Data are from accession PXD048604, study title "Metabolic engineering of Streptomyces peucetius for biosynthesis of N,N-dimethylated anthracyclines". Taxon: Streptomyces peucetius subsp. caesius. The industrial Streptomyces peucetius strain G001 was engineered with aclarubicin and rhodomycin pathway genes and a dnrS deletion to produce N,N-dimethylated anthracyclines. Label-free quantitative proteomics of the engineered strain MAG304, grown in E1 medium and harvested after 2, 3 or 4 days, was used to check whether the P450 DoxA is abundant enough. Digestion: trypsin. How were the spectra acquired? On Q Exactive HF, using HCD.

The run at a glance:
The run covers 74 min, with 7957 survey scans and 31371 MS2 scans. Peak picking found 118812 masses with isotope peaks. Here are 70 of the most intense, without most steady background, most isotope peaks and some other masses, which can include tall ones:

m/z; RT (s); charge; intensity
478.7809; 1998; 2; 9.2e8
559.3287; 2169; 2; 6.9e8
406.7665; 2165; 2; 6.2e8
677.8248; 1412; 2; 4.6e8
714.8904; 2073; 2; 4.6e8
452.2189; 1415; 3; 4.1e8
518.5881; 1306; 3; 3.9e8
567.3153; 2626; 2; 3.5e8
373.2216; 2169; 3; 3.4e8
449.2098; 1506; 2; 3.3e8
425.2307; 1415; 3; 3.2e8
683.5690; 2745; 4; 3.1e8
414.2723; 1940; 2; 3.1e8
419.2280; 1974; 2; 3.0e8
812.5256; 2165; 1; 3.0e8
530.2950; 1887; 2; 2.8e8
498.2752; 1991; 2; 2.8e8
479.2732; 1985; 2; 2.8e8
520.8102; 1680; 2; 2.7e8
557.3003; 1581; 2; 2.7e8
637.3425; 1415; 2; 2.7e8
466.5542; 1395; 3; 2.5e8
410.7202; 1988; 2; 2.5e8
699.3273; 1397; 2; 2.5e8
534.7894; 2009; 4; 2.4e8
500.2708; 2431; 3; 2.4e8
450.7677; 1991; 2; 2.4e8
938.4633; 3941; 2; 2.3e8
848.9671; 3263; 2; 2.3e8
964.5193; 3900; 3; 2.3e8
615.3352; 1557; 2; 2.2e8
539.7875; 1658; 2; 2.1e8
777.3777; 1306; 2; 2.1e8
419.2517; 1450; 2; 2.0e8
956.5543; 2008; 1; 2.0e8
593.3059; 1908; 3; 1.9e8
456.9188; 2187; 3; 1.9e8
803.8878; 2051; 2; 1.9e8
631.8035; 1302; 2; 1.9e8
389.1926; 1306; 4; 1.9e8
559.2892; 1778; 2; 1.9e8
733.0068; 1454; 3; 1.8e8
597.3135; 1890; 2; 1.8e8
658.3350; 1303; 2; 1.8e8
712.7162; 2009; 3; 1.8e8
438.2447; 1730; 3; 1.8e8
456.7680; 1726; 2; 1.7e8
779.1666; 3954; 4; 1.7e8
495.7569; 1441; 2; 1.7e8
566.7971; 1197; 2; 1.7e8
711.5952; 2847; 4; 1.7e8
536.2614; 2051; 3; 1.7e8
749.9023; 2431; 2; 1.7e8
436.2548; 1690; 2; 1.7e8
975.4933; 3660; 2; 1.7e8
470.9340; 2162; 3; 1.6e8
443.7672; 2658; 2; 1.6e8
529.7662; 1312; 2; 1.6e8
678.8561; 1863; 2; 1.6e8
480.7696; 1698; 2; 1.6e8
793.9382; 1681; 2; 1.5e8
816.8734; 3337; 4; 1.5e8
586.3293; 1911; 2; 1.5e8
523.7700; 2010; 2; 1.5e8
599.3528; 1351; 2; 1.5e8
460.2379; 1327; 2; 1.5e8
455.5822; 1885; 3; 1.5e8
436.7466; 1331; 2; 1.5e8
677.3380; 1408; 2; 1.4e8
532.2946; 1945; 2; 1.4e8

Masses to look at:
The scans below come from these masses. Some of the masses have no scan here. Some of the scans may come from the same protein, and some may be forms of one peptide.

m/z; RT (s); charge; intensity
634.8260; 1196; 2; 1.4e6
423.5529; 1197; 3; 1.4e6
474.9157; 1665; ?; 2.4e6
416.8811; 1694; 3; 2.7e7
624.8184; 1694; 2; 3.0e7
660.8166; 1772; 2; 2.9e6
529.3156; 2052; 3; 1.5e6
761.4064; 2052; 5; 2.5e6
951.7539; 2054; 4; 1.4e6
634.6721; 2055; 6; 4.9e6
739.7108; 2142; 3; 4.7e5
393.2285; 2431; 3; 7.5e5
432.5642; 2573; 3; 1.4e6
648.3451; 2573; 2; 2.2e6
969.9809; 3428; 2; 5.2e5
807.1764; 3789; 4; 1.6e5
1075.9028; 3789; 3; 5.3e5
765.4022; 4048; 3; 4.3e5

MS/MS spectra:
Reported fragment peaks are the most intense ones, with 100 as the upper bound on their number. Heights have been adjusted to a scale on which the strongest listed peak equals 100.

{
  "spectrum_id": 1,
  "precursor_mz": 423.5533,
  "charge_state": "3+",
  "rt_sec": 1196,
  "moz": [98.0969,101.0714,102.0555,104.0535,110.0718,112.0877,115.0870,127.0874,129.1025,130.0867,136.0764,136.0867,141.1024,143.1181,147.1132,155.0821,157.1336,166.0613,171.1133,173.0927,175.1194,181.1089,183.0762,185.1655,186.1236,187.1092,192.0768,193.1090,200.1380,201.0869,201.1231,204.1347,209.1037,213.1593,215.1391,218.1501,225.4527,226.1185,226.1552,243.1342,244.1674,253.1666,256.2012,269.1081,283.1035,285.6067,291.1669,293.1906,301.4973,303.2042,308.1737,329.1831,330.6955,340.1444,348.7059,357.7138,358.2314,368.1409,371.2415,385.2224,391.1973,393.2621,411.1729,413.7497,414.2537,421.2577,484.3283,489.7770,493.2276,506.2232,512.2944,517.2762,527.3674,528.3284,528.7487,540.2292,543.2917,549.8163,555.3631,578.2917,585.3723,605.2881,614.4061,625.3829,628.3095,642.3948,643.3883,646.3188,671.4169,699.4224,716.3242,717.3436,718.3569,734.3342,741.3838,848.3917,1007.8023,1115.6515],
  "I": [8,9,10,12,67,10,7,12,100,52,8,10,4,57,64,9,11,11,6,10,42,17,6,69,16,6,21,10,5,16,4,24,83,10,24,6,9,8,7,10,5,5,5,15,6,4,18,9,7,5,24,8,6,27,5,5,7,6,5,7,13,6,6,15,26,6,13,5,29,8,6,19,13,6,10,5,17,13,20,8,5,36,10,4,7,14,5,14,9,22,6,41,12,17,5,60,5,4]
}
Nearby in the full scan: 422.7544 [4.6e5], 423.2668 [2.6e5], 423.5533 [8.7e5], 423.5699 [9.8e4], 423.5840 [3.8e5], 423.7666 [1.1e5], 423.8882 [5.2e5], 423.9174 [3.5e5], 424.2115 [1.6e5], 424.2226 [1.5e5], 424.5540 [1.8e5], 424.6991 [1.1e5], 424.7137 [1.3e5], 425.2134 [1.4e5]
Annotated peaks: 147.11 is y1; 218.15 is y2; 517.28 is y5; 646.32 is y6; 717.34 is y7; 848.39 is y8; 493.23 is y9++; 528.75 is y10++; 578.29 is y11++; 213.16 is b2; 421.26 is b4; 129.10 is y1-H2O; 130.09 is y1-NH3; 200.14 is y2-H2O; 201.12 is y2-NH3; 329.18 is y3-NH3; 628.31 is y6-H2O; 185.17 is a2; 256.20 is a3; 393.26 is a4; 308.17 is int VAH; 340.14 is int AHM; 101.07 is immonium Q; 102.06 is immonium E; 104.05 is immonium M; 110.07 is immonium H
Proposed peptide: LVAHMAEGNQAK 99%
Probably co-isolated: IEVDSER, 2+, precursor 424.21. Ions: 175.12 is y1; 243.13 is b2; 391.20 is y3; 506.22 is y4; 605.29 is y5; 734.33 is y6

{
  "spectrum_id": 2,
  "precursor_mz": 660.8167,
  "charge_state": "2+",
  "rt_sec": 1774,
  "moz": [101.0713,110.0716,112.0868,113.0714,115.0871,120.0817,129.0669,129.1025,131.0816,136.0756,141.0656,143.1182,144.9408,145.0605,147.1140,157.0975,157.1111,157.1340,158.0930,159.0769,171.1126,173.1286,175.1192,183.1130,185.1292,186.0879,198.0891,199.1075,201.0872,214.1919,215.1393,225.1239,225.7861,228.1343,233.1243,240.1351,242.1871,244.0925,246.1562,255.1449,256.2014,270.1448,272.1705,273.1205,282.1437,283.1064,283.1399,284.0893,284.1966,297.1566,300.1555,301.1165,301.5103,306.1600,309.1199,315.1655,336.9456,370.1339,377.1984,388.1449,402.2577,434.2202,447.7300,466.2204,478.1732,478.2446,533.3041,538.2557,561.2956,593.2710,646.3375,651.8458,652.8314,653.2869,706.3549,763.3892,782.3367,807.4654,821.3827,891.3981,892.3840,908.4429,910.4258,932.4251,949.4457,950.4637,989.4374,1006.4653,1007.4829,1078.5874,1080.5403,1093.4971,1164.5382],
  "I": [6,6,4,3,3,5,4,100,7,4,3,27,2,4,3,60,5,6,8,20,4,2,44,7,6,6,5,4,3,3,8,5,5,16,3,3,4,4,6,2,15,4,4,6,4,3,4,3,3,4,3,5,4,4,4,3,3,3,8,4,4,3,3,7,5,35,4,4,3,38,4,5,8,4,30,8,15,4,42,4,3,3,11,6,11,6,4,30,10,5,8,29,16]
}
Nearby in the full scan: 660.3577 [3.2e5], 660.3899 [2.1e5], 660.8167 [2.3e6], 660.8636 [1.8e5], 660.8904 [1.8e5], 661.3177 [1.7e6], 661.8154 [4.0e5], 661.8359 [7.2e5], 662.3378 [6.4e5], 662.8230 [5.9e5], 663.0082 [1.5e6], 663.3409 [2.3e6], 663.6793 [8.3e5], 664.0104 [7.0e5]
Annotated peaks: 175.12 is y1; 306.16 is y2; 377.20 is y3; 478.24 is y4; 593.27 is y5; 706.35 is y6; 821.38 is y7; 949.45 is y8; 1006.47 is y9; 1093.50 is y10; 1164.54 is y11; 157.10 is b2; 228.13 is b3; 315.17 is b4; 158.09 is y1-NH3; 932.43 is y8-NH3; 466.22 is y8-H2O++; 989.44 is y9-NH3; 297.16 is b4-H2O; 129.10 is a2; 131.08 is int AS-CO; 141.07 is int AS-H2O; 143.12 is int VA-CO; 145.06 is int SG; 159.08 is int AS; 171.11 is int VA; 186.09 is int GQ; 244.09 is int QD; 273.12 is int SGQ; 301.12 is int GQD; 388.14 is int SGQD; 101.07 is immonium Q; 112.09 is immonium R-NH3
Proposed peptide: GVASGQDIDTAMR 99%

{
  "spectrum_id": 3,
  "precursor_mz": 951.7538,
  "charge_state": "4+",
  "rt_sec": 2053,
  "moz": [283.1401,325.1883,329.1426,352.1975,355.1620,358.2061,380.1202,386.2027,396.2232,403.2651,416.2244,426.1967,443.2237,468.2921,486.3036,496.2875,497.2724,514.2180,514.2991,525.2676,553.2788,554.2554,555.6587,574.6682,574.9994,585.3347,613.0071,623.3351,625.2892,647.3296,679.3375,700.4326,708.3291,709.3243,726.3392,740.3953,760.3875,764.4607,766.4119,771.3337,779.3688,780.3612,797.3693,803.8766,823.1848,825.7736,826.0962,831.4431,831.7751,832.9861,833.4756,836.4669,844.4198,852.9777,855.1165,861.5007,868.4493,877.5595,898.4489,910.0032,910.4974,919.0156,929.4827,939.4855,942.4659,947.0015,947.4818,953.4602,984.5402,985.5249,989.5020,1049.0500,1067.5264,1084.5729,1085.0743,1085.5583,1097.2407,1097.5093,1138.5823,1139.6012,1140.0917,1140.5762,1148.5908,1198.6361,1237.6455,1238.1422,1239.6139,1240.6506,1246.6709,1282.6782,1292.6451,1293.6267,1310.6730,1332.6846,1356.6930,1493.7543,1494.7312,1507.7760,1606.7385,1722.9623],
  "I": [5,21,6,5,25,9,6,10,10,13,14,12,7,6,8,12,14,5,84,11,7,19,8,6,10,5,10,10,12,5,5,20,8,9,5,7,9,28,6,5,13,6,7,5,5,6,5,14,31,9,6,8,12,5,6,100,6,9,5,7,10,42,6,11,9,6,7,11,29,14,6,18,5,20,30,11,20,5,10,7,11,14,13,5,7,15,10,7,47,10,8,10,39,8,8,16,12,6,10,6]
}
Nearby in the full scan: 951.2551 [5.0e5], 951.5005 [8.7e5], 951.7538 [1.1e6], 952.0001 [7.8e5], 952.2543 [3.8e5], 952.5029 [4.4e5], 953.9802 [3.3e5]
Annotated peaks: 468.29 is y4; 877.56 is y8; 700.43 is y13++; 764.46 is y15++; 832.99 is y16++; 555.66 is y16+++; 861.50 is y17++; 574.67 is y17+++; 919.02 is y18++; 613.01 is y18+++; 984.54 is y19++; 1049.05 is y20++; 1084.57 is y21++; 1148.59 is y22++; 1246.67 is y24++; 831.44 is y24+++; 855.12 is y25+++; 1332.68 is y26++; 358.21 is b3; 514.30 is b5; 740.40 is b7; 868.45 is b8; 939.49 is b9; 1138.58 is b11; 1239.61 is b12; 1310.67 is b13; 852.98 is y17-NH3++; 910.00 is y18-H2O++; 910.50 is y18-NH3++; 1139.60 is y22-H2O++; 1140.09 is y22-NH3++; 1237.65 is y24-H2O++; 1238.14 is y24-NH3++; 496.29 is b5-H2O; 497.27 is b5-NH3; 525.27 is b10-H2O++; 1292.65 is b13-H2O; 1293.63 is b13-NH3; 647.33 is b13-NH3++; 486.30 is a5; 1282.68 is a13; 947.00 is precursor-NH3++++; 325.19 is int PVQ; 329.14 is int EQA; 355.16 is int PEQ; 386.20 is int QTGV; 396.22 is int APVQ; 426.20 is int PEQA; 554.26 is int PEQAQ; 625.29 is int PEQAQA; 575.00 is y17+++ isotope; 831.78 is y24+++ isotope; 1085.07 is y21++ isotope
Proposed peptide: KQTGVPEQAQATAPVQAEMN(deam)GHGAPTAPRPLAKPPVR at M+2 90%

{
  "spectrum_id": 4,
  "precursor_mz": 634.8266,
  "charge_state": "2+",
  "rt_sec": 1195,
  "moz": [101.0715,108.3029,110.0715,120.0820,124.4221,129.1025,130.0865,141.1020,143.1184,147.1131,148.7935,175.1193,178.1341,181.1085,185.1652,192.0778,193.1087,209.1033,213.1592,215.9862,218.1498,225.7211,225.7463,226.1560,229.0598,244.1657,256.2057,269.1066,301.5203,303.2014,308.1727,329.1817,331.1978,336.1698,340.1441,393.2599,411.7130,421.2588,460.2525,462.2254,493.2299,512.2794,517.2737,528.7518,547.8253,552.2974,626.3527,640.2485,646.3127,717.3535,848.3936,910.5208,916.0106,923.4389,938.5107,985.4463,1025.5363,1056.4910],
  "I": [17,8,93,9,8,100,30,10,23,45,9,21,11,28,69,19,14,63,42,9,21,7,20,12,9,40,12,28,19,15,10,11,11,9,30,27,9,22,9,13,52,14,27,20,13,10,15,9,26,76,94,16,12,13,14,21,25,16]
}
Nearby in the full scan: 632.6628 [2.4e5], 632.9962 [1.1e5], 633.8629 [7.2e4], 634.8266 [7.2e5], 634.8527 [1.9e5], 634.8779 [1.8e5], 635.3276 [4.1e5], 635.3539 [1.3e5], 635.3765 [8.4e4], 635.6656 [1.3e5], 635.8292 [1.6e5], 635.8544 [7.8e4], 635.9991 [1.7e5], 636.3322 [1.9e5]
The same neutral mass as scan 1, at another charge and at about the same time. The peaks in common include scan 1's y1, y2, y5, y6, y7, y8, y9++ and y10++.
Annotated peaks: 147.11 is y1; 218.15 is y2; 460.25 is y4; 517.27 is y5; 646.31 is y6; 717.35 is y7; 848.39 is y8; 985.45 is y9; 493.23 is y9++; 1056.49 is y10; 528.75 is y10++; 213.16 is b2; 421.26 is b4; 552.30 is b5; 923.44 is b9; 462.23 is b9++; 129.10 is y1-H2O; 130.09 is y1-NH3; 329.18 is y3-NH3; 185.17 is a2; 256.21 is a3; 393.26 is a4; 181.11 is int AH-CO; 209.10 is int AH; 269.11 is int HM; 308.17 is int VAH; 340.14 is int AHM; 101.07 is immonium Q; 110.07 is immonium H
Proposed peptide: LVAHMAEGNQAK 99%

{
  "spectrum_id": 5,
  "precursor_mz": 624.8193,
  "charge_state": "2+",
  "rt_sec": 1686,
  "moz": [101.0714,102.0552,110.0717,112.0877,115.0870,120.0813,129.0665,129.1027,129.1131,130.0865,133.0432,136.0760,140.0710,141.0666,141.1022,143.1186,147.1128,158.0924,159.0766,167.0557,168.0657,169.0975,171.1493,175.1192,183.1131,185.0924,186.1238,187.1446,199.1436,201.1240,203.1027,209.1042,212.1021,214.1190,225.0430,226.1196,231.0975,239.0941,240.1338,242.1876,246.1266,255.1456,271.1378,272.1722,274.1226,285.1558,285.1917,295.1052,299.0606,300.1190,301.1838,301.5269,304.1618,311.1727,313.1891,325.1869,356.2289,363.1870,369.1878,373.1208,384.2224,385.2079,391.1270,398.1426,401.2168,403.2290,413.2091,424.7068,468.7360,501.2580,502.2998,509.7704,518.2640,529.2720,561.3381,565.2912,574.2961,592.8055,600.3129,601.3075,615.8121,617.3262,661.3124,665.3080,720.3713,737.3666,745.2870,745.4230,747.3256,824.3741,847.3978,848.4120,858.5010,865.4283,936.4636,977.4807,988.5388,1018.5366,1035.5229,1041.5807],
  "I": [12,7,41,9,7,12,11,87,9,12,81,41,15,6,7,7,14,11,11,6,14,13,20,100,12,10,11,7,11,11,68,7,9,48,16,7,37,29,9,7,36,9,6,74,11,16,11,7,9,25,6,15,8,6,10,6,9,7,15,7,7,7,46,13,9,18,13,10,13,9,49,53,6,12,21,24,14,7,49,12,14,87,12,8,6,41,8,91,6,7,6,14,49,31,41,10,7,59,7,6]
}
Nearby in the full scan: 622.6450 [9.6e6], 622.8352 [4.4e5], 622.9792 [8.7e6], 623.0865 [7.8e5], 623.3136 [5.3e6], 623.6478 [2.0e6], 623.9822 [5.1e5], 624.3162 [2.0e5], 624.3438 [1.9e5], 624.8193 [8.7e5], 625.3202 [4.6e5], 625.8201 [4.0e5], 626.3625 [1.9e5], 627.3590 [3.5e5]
Annotated peaks: 175.12 is y1; 304.16 is y2; 403.23 is y3; 502.30 is y4; 617.33 is y5; 745.42 is y6; 858.50 is y7; 1018.54 is y8; 509.77 is y8++; 574.30 is y9++; 231.10 is b2; 391.13 is b3; 747.33 is b6; 158.09 is y1-NH3; 501.26 is y8-NH3++; 565.29 is y9-H2O++; 373.12 is b3-H2O; 203.10 is a2; 615.81 is precursor-H2O++; 102.06 is immonium E; 112.09 is immonium R-NH3; 129.11 is immonium R; 133.04 is immonium C(cam)
Proposed peptide: TEC(cam)LKDVVER 99%

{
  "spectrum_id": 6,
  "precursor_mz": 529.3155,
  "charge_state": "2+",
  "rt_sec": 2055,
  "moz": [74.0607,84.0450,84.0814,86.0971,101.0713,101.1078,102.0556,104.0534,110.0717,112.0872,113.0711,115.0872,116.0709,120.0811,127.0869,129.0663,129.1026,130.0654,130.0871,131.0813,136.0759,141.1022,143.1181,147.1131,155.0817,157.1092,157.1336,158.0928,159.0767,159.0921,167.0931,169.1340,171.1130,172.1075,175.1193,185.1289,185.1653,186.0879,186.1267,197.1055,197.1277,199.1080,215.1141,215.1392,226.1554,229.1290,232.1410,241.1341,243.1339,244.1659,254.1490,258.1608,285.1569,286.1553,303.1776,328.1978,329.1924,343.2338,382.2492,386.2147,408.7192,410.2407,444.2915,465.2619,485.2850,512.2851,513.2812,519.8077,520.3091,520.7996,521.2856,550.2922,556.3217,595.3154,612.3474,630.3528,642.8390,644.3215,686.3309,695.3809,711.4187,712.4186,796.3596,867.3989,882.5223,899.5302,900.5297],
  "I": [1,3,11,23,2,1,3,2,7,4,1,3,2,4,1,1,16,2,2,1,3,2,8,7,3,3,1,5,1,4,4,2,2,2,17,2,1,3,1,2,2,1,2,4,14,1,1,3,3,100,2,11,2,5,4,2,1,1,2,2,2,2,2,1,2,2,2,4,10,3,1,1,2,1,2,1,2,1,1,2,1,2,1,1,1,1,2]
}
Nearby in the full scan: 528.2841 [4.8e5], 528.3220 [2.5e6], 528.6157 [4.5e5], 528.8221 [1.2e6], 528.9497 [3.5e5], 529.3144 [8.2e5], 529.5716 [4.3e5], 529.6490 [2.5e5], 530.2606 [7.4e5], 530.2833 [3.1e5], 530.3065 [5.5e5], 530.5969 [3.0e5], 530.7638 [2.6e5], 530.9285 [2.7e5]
Annotated peaks: none
Proposed peptide: not identified

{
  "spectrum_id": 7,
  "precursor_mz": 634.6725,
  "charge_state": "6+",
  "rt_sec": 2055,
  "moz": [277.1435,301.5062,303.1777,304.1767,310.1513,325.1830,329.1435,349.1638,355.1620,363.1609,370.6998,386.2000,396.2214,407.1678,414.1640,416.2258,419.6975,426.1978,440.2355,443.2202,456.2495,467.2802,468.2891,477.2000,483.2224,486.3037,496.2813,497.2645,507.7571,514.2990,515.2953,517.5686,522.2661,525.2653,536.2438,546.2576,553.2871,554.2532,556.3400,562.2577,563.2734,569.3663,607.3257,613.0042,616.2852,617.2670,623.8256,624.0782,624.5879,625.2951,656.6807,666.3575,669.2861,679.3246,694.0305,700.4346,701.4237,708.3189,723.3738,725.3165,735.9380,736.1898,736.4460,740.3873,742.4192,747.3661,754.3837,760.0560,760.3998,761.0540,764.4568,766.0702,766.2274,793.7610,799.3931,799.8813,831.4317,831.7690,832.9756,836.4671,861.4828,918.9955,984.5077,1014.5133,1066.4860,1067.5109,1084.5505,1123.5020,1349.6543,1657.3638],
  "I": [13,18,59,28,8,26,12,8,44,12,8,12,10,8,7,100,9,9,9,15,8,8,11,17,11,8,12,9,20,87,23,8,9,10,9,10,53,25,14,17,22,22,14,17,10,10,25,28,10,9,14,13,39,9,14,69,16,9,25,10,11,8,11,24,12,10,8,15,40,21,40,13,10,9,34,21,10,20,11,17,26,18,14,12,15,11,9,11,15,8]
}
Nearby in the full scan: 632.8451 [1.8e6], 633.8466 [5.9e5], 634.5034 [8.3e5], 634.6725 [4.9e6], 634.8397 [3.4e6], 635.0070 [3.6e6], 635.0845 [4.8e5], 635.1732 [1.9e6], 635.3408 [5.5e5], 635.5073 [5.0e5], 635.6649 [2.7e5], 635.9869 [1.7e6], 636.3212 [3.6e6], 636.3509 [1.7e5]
Annotated peaks: 468.29 is y4; 700.43 is y13++; 467.28 is y13+++; 735.94 is y14++; 764.46 is y15++; 832.98 is y16++; 861.48 is y17++; 919.00 is y18++; 613.00 is y18+++; 984.51 is y19++; 656.68 is y19+++; 1084.55 is y21++; 723.37 is y21+++; 766.07 is y22+++; 831.43 is y24+++; 514.30 is b5; 740.39 is b7; 370.70 is b7++; 496.28 is b5-H2O; 497.26 is b5-NH3; 525.27 is b10-H2O++; 325.18 is int PVQ; 329.14 is int EQA; 386.20 is int QTGV; 396.22 is int APVQ; 554.25 is int PEQAQ; 736.45 is y14++ isotope; 831.77 is y24+++ isotope
Proposed peptide: KQTGVPEQAQATAPVQAEMN(deam)GHGAPTAPRPLAKPPVR at M+1 85% / something else 15%

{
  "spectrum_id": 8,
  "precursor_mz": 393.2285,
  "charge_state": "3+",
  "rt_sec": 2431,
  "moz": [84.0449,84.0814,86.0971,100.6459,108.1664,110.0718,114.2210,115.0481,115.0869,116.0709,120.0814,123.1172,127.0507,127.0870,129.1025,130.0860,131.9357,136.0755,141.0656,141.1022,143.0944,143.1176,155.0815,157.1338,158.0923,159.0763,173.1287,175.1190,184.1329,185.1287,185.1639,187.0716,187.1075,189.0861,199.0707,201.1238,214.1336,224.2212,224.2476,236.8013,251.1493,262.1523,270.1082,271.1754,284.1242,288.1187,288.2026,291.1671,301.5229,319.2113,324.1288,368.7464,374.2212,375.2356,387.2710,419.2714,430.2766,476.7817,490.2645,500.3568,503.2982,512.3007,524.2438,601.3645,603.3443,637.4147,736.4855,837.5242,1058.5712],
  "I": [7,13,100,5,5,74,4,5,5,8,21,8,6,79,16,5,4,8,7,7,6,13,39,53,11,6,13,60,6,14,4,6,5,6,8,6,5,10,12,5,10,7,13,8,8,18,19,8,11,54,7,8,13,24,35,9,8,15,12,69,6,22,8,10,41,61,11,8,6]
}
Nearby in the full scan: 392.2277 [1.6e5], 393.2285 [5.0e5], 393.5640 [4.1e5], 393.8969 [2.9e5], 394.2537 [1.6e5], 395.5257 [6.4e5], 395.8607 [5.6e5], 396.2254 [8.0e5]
Annotated peaks: 175.12 is y1; 288.20 is y2; 387.27 is y3; 500.36 is y4; 637.41 is y5; 319.21 is y5++; 736.49 is y6; 368.75 is y6++; 837.52 is y7; 419.27 is y7++; 476.78 is y8++; 512.30 is y9++; 374.22 is y10+++; 155.08 is b2; 158.09 is y1-NH3; 271.18 is y2-NH3; 503.30 is y9-H2O++; 127.09 is a2; 159.08 is int AD-CO; 173.13 is int TV-CO; 187.07 is int AD; 201.12 is int TV; 251.15 is int HL; 270.11 is int ADT-H2O; 284.12 is int PAD; 288.12 is int ADT; 86.10 is immonium L/I; 110.07 is immonium H
Proposed peptide: GPADTVHLVLR 99%
Source protein: Gfo/Idh/MocA family oxidoreductase (OGH68_09725, A0ABY6I429)

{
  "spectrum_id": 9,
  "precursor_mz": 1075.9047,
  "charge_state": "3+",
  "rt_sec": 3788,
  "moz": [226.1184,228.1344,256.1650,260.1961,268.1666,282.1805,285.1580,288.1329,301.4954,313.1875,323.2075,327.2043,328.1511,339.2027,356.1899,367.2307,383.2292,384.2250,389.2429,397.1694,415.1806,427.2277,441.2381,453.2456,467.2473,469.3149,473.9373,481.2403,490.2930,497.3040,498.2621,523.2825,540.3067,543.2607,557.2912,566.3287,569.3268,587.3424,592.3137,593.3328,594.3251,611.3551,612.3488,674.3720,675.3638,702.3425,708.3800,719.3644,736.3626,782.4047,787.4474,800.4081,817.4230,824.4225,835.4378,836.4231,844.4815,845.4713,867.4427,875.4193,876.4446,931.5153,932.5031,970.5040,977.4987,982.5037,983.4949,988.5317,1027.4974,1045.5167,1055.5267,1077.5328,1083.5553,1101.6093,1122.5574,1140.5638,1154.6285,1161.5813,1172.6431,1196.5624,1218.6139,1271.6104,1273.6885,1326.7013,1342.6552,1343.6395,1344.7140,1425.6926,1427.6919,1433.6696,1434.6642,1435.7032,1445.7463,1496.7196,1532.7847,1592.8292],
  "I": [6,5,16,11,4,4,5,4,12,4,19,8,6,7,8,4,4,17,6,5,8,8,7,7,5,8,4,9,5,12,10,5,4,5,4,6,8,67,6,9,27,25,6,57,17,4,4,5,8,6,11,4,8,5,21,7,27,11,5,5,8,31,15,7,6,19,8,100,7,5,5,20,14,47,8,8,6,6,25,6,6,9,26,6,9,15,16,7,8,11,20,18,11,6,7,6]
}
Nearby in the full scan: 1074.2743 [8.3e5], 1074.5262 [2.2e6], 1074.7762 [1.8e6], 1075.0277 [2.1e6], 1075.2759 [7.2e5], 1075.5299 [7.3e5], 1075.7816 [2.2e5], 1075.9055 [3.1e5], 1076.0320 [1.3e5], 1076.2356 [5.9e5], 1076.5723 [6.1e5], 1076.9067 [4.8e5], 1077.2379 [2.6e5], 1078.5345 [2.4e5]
Annotated peaks: 260.20 is y2; 389.24 is y3; 490.29 is y4; 587.34 is y5; 674.37 is y6; 787.45 is y7; 844.48 is y8; 931.52 is y9; 988.53 is y10; 1101.61 is y11; 1172.64 is y12; 1273.69 is y13; 1344.71 is y14; 1532.78 is y16; 817.42 is y17++; 256.17 is b3; 327.20 is b4; 384.23 is b5; 497.30 is b6; 611.36 is b7; 1445.75 is b16; 1592.83 is b17; 569.33 is y5-H2O; 970.50 is y10-H2O; 1154.63 is y12-H2O; 1326.70 is y14-H2O; 593.33 is b7-H2O; 594.33 is b7-NH3; 867.44 is b19-NH3++; 469.31 is a6; 228.13 is int LN; 313.19 is int AAGL; 323.21 is int PPK; 328.15 is int PTE; 356.19 is int AGLN; 415.18 is int SPTE
Proposed peptide: LAAAGLNPPKGPDGSVFTGMATAIGSGISPTELK 99%

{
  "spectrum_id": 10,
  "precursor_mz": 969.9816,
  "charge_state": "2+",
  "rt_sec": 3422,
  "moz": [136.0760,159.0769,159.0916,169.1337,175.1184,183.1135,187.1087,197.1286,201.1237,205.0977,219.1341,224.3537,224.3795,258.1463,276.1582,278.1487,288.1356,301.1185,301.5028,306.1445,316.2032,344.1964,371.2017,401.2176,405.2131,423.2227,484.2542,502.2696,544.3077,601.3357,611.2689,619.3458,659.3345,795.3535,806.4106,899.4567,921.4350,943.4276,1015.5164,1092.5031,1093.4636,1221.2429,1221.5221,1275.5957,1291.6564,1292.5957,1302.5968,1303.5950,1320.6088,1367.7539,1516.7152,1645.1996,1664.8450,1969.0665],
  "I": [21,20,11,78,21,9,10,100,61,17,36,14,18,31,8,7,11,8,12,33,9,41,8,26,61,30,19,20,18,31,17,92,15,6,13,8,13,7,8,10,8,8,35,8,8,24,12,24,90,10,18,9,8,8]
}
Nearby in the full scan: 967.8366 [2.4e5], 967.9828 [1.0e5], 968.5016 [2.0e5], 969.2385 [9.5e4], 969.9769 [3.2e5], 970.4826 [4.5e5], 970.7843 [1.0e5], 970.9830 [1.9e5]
Annotated peaks: 219.13 is y2; 276.16 is y3; 423.22 is y4; 619.35 is y6; 544.31 is b6; 659.33 is b7; 806.41 is b8; 921.44 is b9; 1092.50 is b11; 1221.52 is b12; 611.27 is b12++; 1320.61 is b13; 1516.72 is b15; 201.12 is y2-H2O; 258.15 is y3-H2O; 405.21 is y4-H2O; 601.34 is y6-H2O; 183.11 is b2-NH3; 1302.60 is b13-H2O; 1303.60 is b13-NH3; 159.08 is int GT; 169.13 is int VP-CO; 187.11 is int SV; 197.13 is int VP; 205.10 is int FG; 288.14 is int FGT-H2O; 306.14 is int FGT; 344.20 is int PVF; 401.22 is int PVFG; 502.27 is int PVFGT
Proposed peptide: KAGTSVDFDGNEVPVFGTV 99%

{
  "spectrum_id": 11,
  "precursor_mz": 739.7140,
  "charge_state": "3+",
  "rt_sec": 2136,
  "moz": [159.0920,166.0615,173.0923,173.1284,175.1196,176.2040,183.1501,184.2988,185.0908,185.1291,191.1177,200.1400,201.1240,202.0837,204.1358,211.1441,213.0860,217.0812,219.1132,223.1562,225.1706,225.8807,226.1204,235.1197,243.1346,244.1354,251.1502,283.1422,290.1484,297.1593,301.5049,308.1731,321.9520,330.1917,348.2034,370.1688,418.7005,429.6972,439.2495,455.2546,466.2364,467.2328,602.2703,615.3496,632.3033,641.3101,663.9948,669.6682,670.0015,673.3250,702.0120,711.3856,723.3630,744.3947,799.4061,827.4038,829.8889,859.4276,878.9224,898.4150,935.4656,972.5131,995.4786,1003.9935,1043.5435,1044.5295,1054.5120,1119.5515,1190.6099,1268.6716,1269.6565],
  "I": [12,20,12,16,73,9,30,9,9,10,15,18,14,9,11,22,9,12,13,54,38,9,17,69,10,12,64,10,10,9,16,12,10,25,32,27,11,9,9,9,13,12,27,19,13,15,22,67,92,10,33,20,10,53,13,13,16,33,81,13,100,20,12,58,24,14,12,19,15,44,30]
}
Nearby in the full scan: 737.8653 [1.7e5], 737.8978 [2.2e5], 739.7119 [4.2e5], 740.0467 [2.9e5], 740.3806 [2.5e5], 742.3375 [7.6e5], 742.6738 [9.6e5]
Annotated peaks: 175.12 is y1; 615.35 is y5; 744.39 is y6; 859.43 is y7; 972.51 is y8; 1043.54 is y9; 1268.67 is y11; 878.92 is y15++; 935.47 is y16++; 1003.99 is y17++; 669.67 is y17+++; 702.01 is y18+++; 211.14 is b2; 348.20 is b3; 995.48 is y17-NH3++; 330.19 is b3-H2O; 466.24 is b8-H2O++; 183.15 is a2; 670.00 is y17+++ isotope
Proposed peptide: LPHLC(cam)GRDPQALDEQQIAR 99%

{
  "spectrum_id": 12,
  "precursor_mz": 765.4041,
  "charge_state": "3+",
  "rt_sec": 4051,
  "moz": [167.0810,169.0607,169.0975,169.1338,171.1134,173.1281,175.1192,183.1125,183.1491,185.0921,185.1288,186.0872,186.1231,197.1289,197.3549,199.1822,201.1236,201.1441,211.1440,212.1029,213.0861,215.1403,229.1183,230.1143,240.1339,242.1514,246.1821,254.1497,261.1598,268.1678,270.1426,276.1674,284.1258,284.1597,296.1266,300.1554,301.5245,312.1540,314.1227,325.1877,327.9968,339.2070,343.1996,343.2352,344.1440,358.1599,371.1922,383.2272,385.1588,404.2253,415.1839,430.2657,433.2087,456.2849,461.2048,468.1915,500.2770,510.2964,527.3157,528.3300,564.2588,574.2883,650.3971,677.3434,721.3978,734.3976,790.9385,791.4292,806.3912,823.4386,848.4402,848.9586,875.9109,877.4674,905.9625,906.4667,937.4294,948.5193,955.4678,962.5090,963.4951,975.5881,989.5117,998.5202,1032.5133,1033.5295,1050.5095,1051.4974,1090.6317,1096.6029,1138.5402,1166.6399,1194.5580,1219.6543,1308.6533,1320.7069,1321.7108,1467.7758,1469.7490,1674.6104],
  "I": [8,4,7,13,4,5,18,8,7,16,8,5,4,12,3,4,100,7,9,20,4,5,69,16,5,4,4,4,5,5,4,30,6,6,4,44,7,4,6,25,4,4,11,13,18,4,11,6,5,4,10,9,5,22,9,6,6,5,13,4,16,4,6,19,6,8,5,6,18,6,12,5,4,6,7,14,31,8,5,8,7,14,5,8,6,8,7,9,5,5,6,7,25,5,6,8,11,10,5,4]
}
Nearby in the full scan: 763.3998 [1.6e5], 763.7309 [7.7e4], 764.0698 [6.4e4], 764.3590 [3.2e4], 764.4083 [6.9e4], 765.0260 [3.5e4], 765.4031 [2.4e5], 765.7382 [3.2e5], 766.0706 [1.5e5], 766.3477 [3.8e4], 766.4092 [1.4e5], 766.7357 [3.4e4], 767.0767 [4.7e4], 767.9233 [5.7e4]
Annotated peaks: 246.18 is y2; 343.24 is y3; 430.27 is y4; 975.59 is y8; 1090.63 is y9; 1219.65 is y10; 1320.71 is y11; 1467.78 is y12; 734.40 is y12++; 790.94 is y13++; 848.44 is y14++; 905.96 is y15++; 962.51 is y16++; 1033.53 is y18++; 229.12 is b2; 300.16 is b3; 371.19 is b4; 989.51 is y17-NH3++; 201.12 is a2; 343.20 is a4; 284.16 is int SPV; 344.14 is int LDD; 358.16 is int EDI; 415.18 is int ALDD; 906.47 is y15++ isotope; 1321.71 is y11 isotope
Proposed peptide: DLAALDDLFTEDIRLYSPVK 99%

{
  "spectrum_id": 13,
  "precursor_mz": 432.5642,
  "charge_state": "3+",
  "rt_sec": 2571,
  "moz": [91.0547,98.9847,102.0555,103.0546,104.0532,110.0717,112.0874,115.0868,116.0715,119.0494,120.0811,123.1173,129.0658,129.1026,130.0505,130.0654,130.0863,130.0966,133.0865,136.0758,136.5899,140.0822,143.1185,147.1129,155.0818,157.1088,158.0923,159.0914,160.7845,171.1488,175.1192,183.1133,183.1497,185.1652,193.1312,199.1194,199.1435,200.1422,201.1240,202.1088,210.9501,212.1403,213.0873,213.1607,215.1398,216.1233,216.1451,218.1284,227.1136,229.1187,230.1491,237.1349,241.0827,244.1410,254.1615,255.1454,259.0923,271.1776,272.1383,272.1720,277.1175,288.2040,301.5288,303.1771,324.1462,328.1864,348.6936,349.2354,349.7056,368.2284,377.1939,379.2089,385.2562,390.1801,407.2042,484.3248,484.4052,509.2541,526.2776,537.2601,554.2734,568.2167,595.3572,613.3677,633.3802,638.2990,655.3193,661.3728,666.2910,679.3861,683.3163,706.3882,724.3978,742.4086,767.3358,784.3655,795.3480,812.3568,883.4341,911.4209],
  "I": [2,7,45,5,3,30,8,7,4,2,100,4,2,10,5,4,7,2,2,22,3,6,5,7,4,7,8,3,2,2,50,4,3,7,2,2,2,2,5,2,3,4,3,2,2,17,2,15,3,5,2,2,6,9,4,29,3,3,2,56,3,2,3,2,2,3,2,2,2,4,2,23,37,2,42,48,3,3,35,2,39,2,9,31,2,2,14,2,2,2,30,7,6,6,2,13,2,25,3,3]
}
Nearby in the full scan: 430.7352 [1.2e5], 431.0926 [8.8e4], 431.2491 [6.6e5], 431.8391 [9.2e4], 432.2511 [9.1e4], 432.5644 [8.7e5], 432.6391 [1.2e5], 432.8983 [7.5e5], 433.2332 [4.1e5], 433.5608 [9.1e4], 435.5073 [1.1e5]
Annotated peaks: 175.12 is y1; 272.17 is y2; 136.59 is y2++; 385.26 is y3; 193.13 is y3++; 484.32 is y4; 613.37 is y5; 742.41 is y6; 244.14 is b2; 407.20 is b3; 554.27 is b4; 683.32 is b5; 812.36 is b6; 911.42 is b7; 157.11 is y1-H2O; 158.09 is y1-NH3; 254.16 is y2-H2O; 255.15 is y2-NH3; 368.23 is y3-NH3; 595.36 is y5-H2O; 724.40 is y6-H2O; 227.11 is b2-NH3; 390.18 is b3-NH3; 666.29 is b5-NH3; 216.15 is a2; 379.21 is a3; 526.28 is a4; 655.32 is a5; 784.37 is a6; 883.43 is a7; 185.17 is int VL-CO; 201.12 is int EV-CO; 213.16 is int VL; 229.12 is int EV; 241.08 is int EE-H2O; 259.09 is int EE; 277.12 is int FE; 102.06 is immonium E; 112.09 is immonium R-NH3; 120.08 is immonium F; 136.08 is immonium Y
Proposed peptide: RSYFEEVLPR 99%

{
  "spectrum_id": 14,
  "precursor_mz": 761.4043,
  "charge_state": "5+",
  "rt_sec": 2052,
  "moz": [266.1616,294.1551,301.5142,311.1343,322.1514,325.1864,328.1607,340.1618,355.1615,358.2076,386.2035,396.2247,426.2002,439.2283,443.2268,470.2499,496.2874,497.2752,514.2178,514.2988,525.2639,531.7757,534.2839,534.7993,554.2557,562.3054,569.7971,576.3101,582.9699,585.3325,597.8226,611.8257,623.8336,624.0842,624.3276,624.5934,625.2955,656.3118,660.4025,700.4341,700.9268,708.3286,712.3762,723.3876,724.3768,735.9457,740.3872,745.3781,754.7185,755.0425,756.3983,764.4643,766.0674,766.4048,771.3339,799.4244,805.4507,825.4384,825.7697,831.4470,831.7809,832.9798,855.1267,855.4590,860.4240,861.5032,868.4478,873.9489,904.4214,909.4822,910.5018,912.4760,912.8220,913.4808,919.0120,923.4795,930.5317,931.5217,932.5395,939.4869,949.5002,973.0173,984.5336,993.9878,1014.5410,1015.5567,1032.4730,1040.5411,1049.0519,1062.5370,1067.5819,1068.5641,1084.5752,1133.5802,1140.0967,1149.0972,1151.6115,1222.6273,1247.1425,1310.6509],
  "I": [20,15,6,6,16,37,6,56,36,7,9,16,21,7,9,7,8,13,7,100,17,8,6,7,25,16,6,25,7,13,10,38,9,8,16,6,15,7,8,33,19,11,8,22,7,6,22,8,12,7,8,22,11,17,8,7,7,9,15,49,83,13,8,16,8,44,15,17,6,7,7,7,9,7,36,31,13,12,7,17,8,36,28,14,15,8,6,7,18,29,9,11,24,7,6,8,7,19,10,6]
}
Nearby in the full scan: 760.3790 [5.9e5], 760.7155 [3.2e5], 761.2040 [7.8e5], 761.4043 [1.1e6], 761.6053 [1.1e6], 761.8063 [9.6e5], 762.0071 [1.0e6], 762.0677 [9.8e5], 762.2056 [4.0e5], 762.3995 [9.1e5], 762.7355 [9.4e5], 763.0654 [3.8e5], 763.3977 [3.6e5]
Annotated peaks: 700.43 is y13++; 735.95 is y14++; 764.46 is y15++; 832.98 is y16++; 861.50 is y17++; 919.01 is y18++; 984.53 is y19++; 1049.05 is y20++; 1084.58 is y21++; 723.39 is y21+++; 766.07 is y22+++; 831.45 is y24+++; 855.13 is y25+++; 912.48 is y27+++; 358.21 is b3; 514.30 is b5; 740.39 is b7; 868.45 is b8; 939.49 is b9; 470.25 is b9++; 534.28 is b10++; 569.80 is b11++; 1310.65 is b13; 910.50 is y18-NH3++; 1040.54 is y20-NH3++; 1140.10 is y22-NH3++; 496.29 is b5-H2O; 497.28 is b5-NH3; 525.26 is b10-H2O++; 1222.63 is b12-NH3; 745.38 is b15-NH3++; 1032.47 is b20-NH3++; 325.19 is int PVQ; 328.16 is int QAQ; 355.16 is int PEQ; 386.20 is int QTGV; 396.22 is int APVQ; 426.20 is int PEQA; 554.26 is int PEQAQ; 625.30 is int PEQAQA; 656.31 is int PVQAEM; 766.40 is y22+++ isotope; 831.78 is y24+++ isotope; 855.46 is y25+++ isotope
Proposed peptide: KQTGVPEQAQATAPVQAEMN(deam)GHGAPTAPRPLAKPPVR at M+1 90%

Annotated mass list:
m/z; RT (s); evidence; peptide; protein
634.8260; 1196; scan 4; LVAHMAEGNQAK; -
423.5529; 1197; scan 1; LVAHMAEGNQAK; -
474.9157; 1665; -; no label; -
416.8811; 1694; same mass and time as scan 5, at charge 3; TEC(cam)LKDVVER; -
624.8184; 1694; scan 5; TEC(cam)LKDVVER; -
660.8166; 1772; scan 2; GVASGQDIDTAMR; -
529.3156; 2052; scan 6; no label; -
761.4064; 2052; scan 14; KQTGVPEQAQATAPVQAEMN(deam)GHGAPTAPRPLAKPPVR at M+1; -
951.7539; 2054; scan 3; KQTGVPEQAQATAPVQAEMN(deam)GHGAPTAPRPLAKPPVR at M+2; -
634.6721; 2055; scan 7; KQTGVPEQAQATAPVQAEMN(deam)GHGAPTAPRPLAKPPVR at M+1; -
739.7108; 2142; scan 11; LPHLC(cam)GRDPQALDEQQIAR; -
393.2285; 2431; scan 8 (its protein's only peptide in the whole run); GPADTVHLVLR; Gfo/Idh/MocA family oxidoreductase (A0ABY6I429) (rests on one peptide)
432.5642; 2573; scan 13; RSYFEEVLPR; -
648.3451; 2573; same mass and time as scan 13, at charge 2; RSYFEEVLPR; -
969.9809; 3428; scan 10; KAGTSVDFDGNEVPVFGTV; -
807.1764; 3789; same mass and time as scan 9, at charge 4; LAAAGLNPPKGPDGSVFTGMATAIGSGISPTELK; -
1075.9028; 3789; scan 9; LAAAGLNPPKGPDGSVFTGMATAIGSGISPTELK; -
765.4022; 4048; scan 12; DLAALDDLFTEDIRLYSPVK; -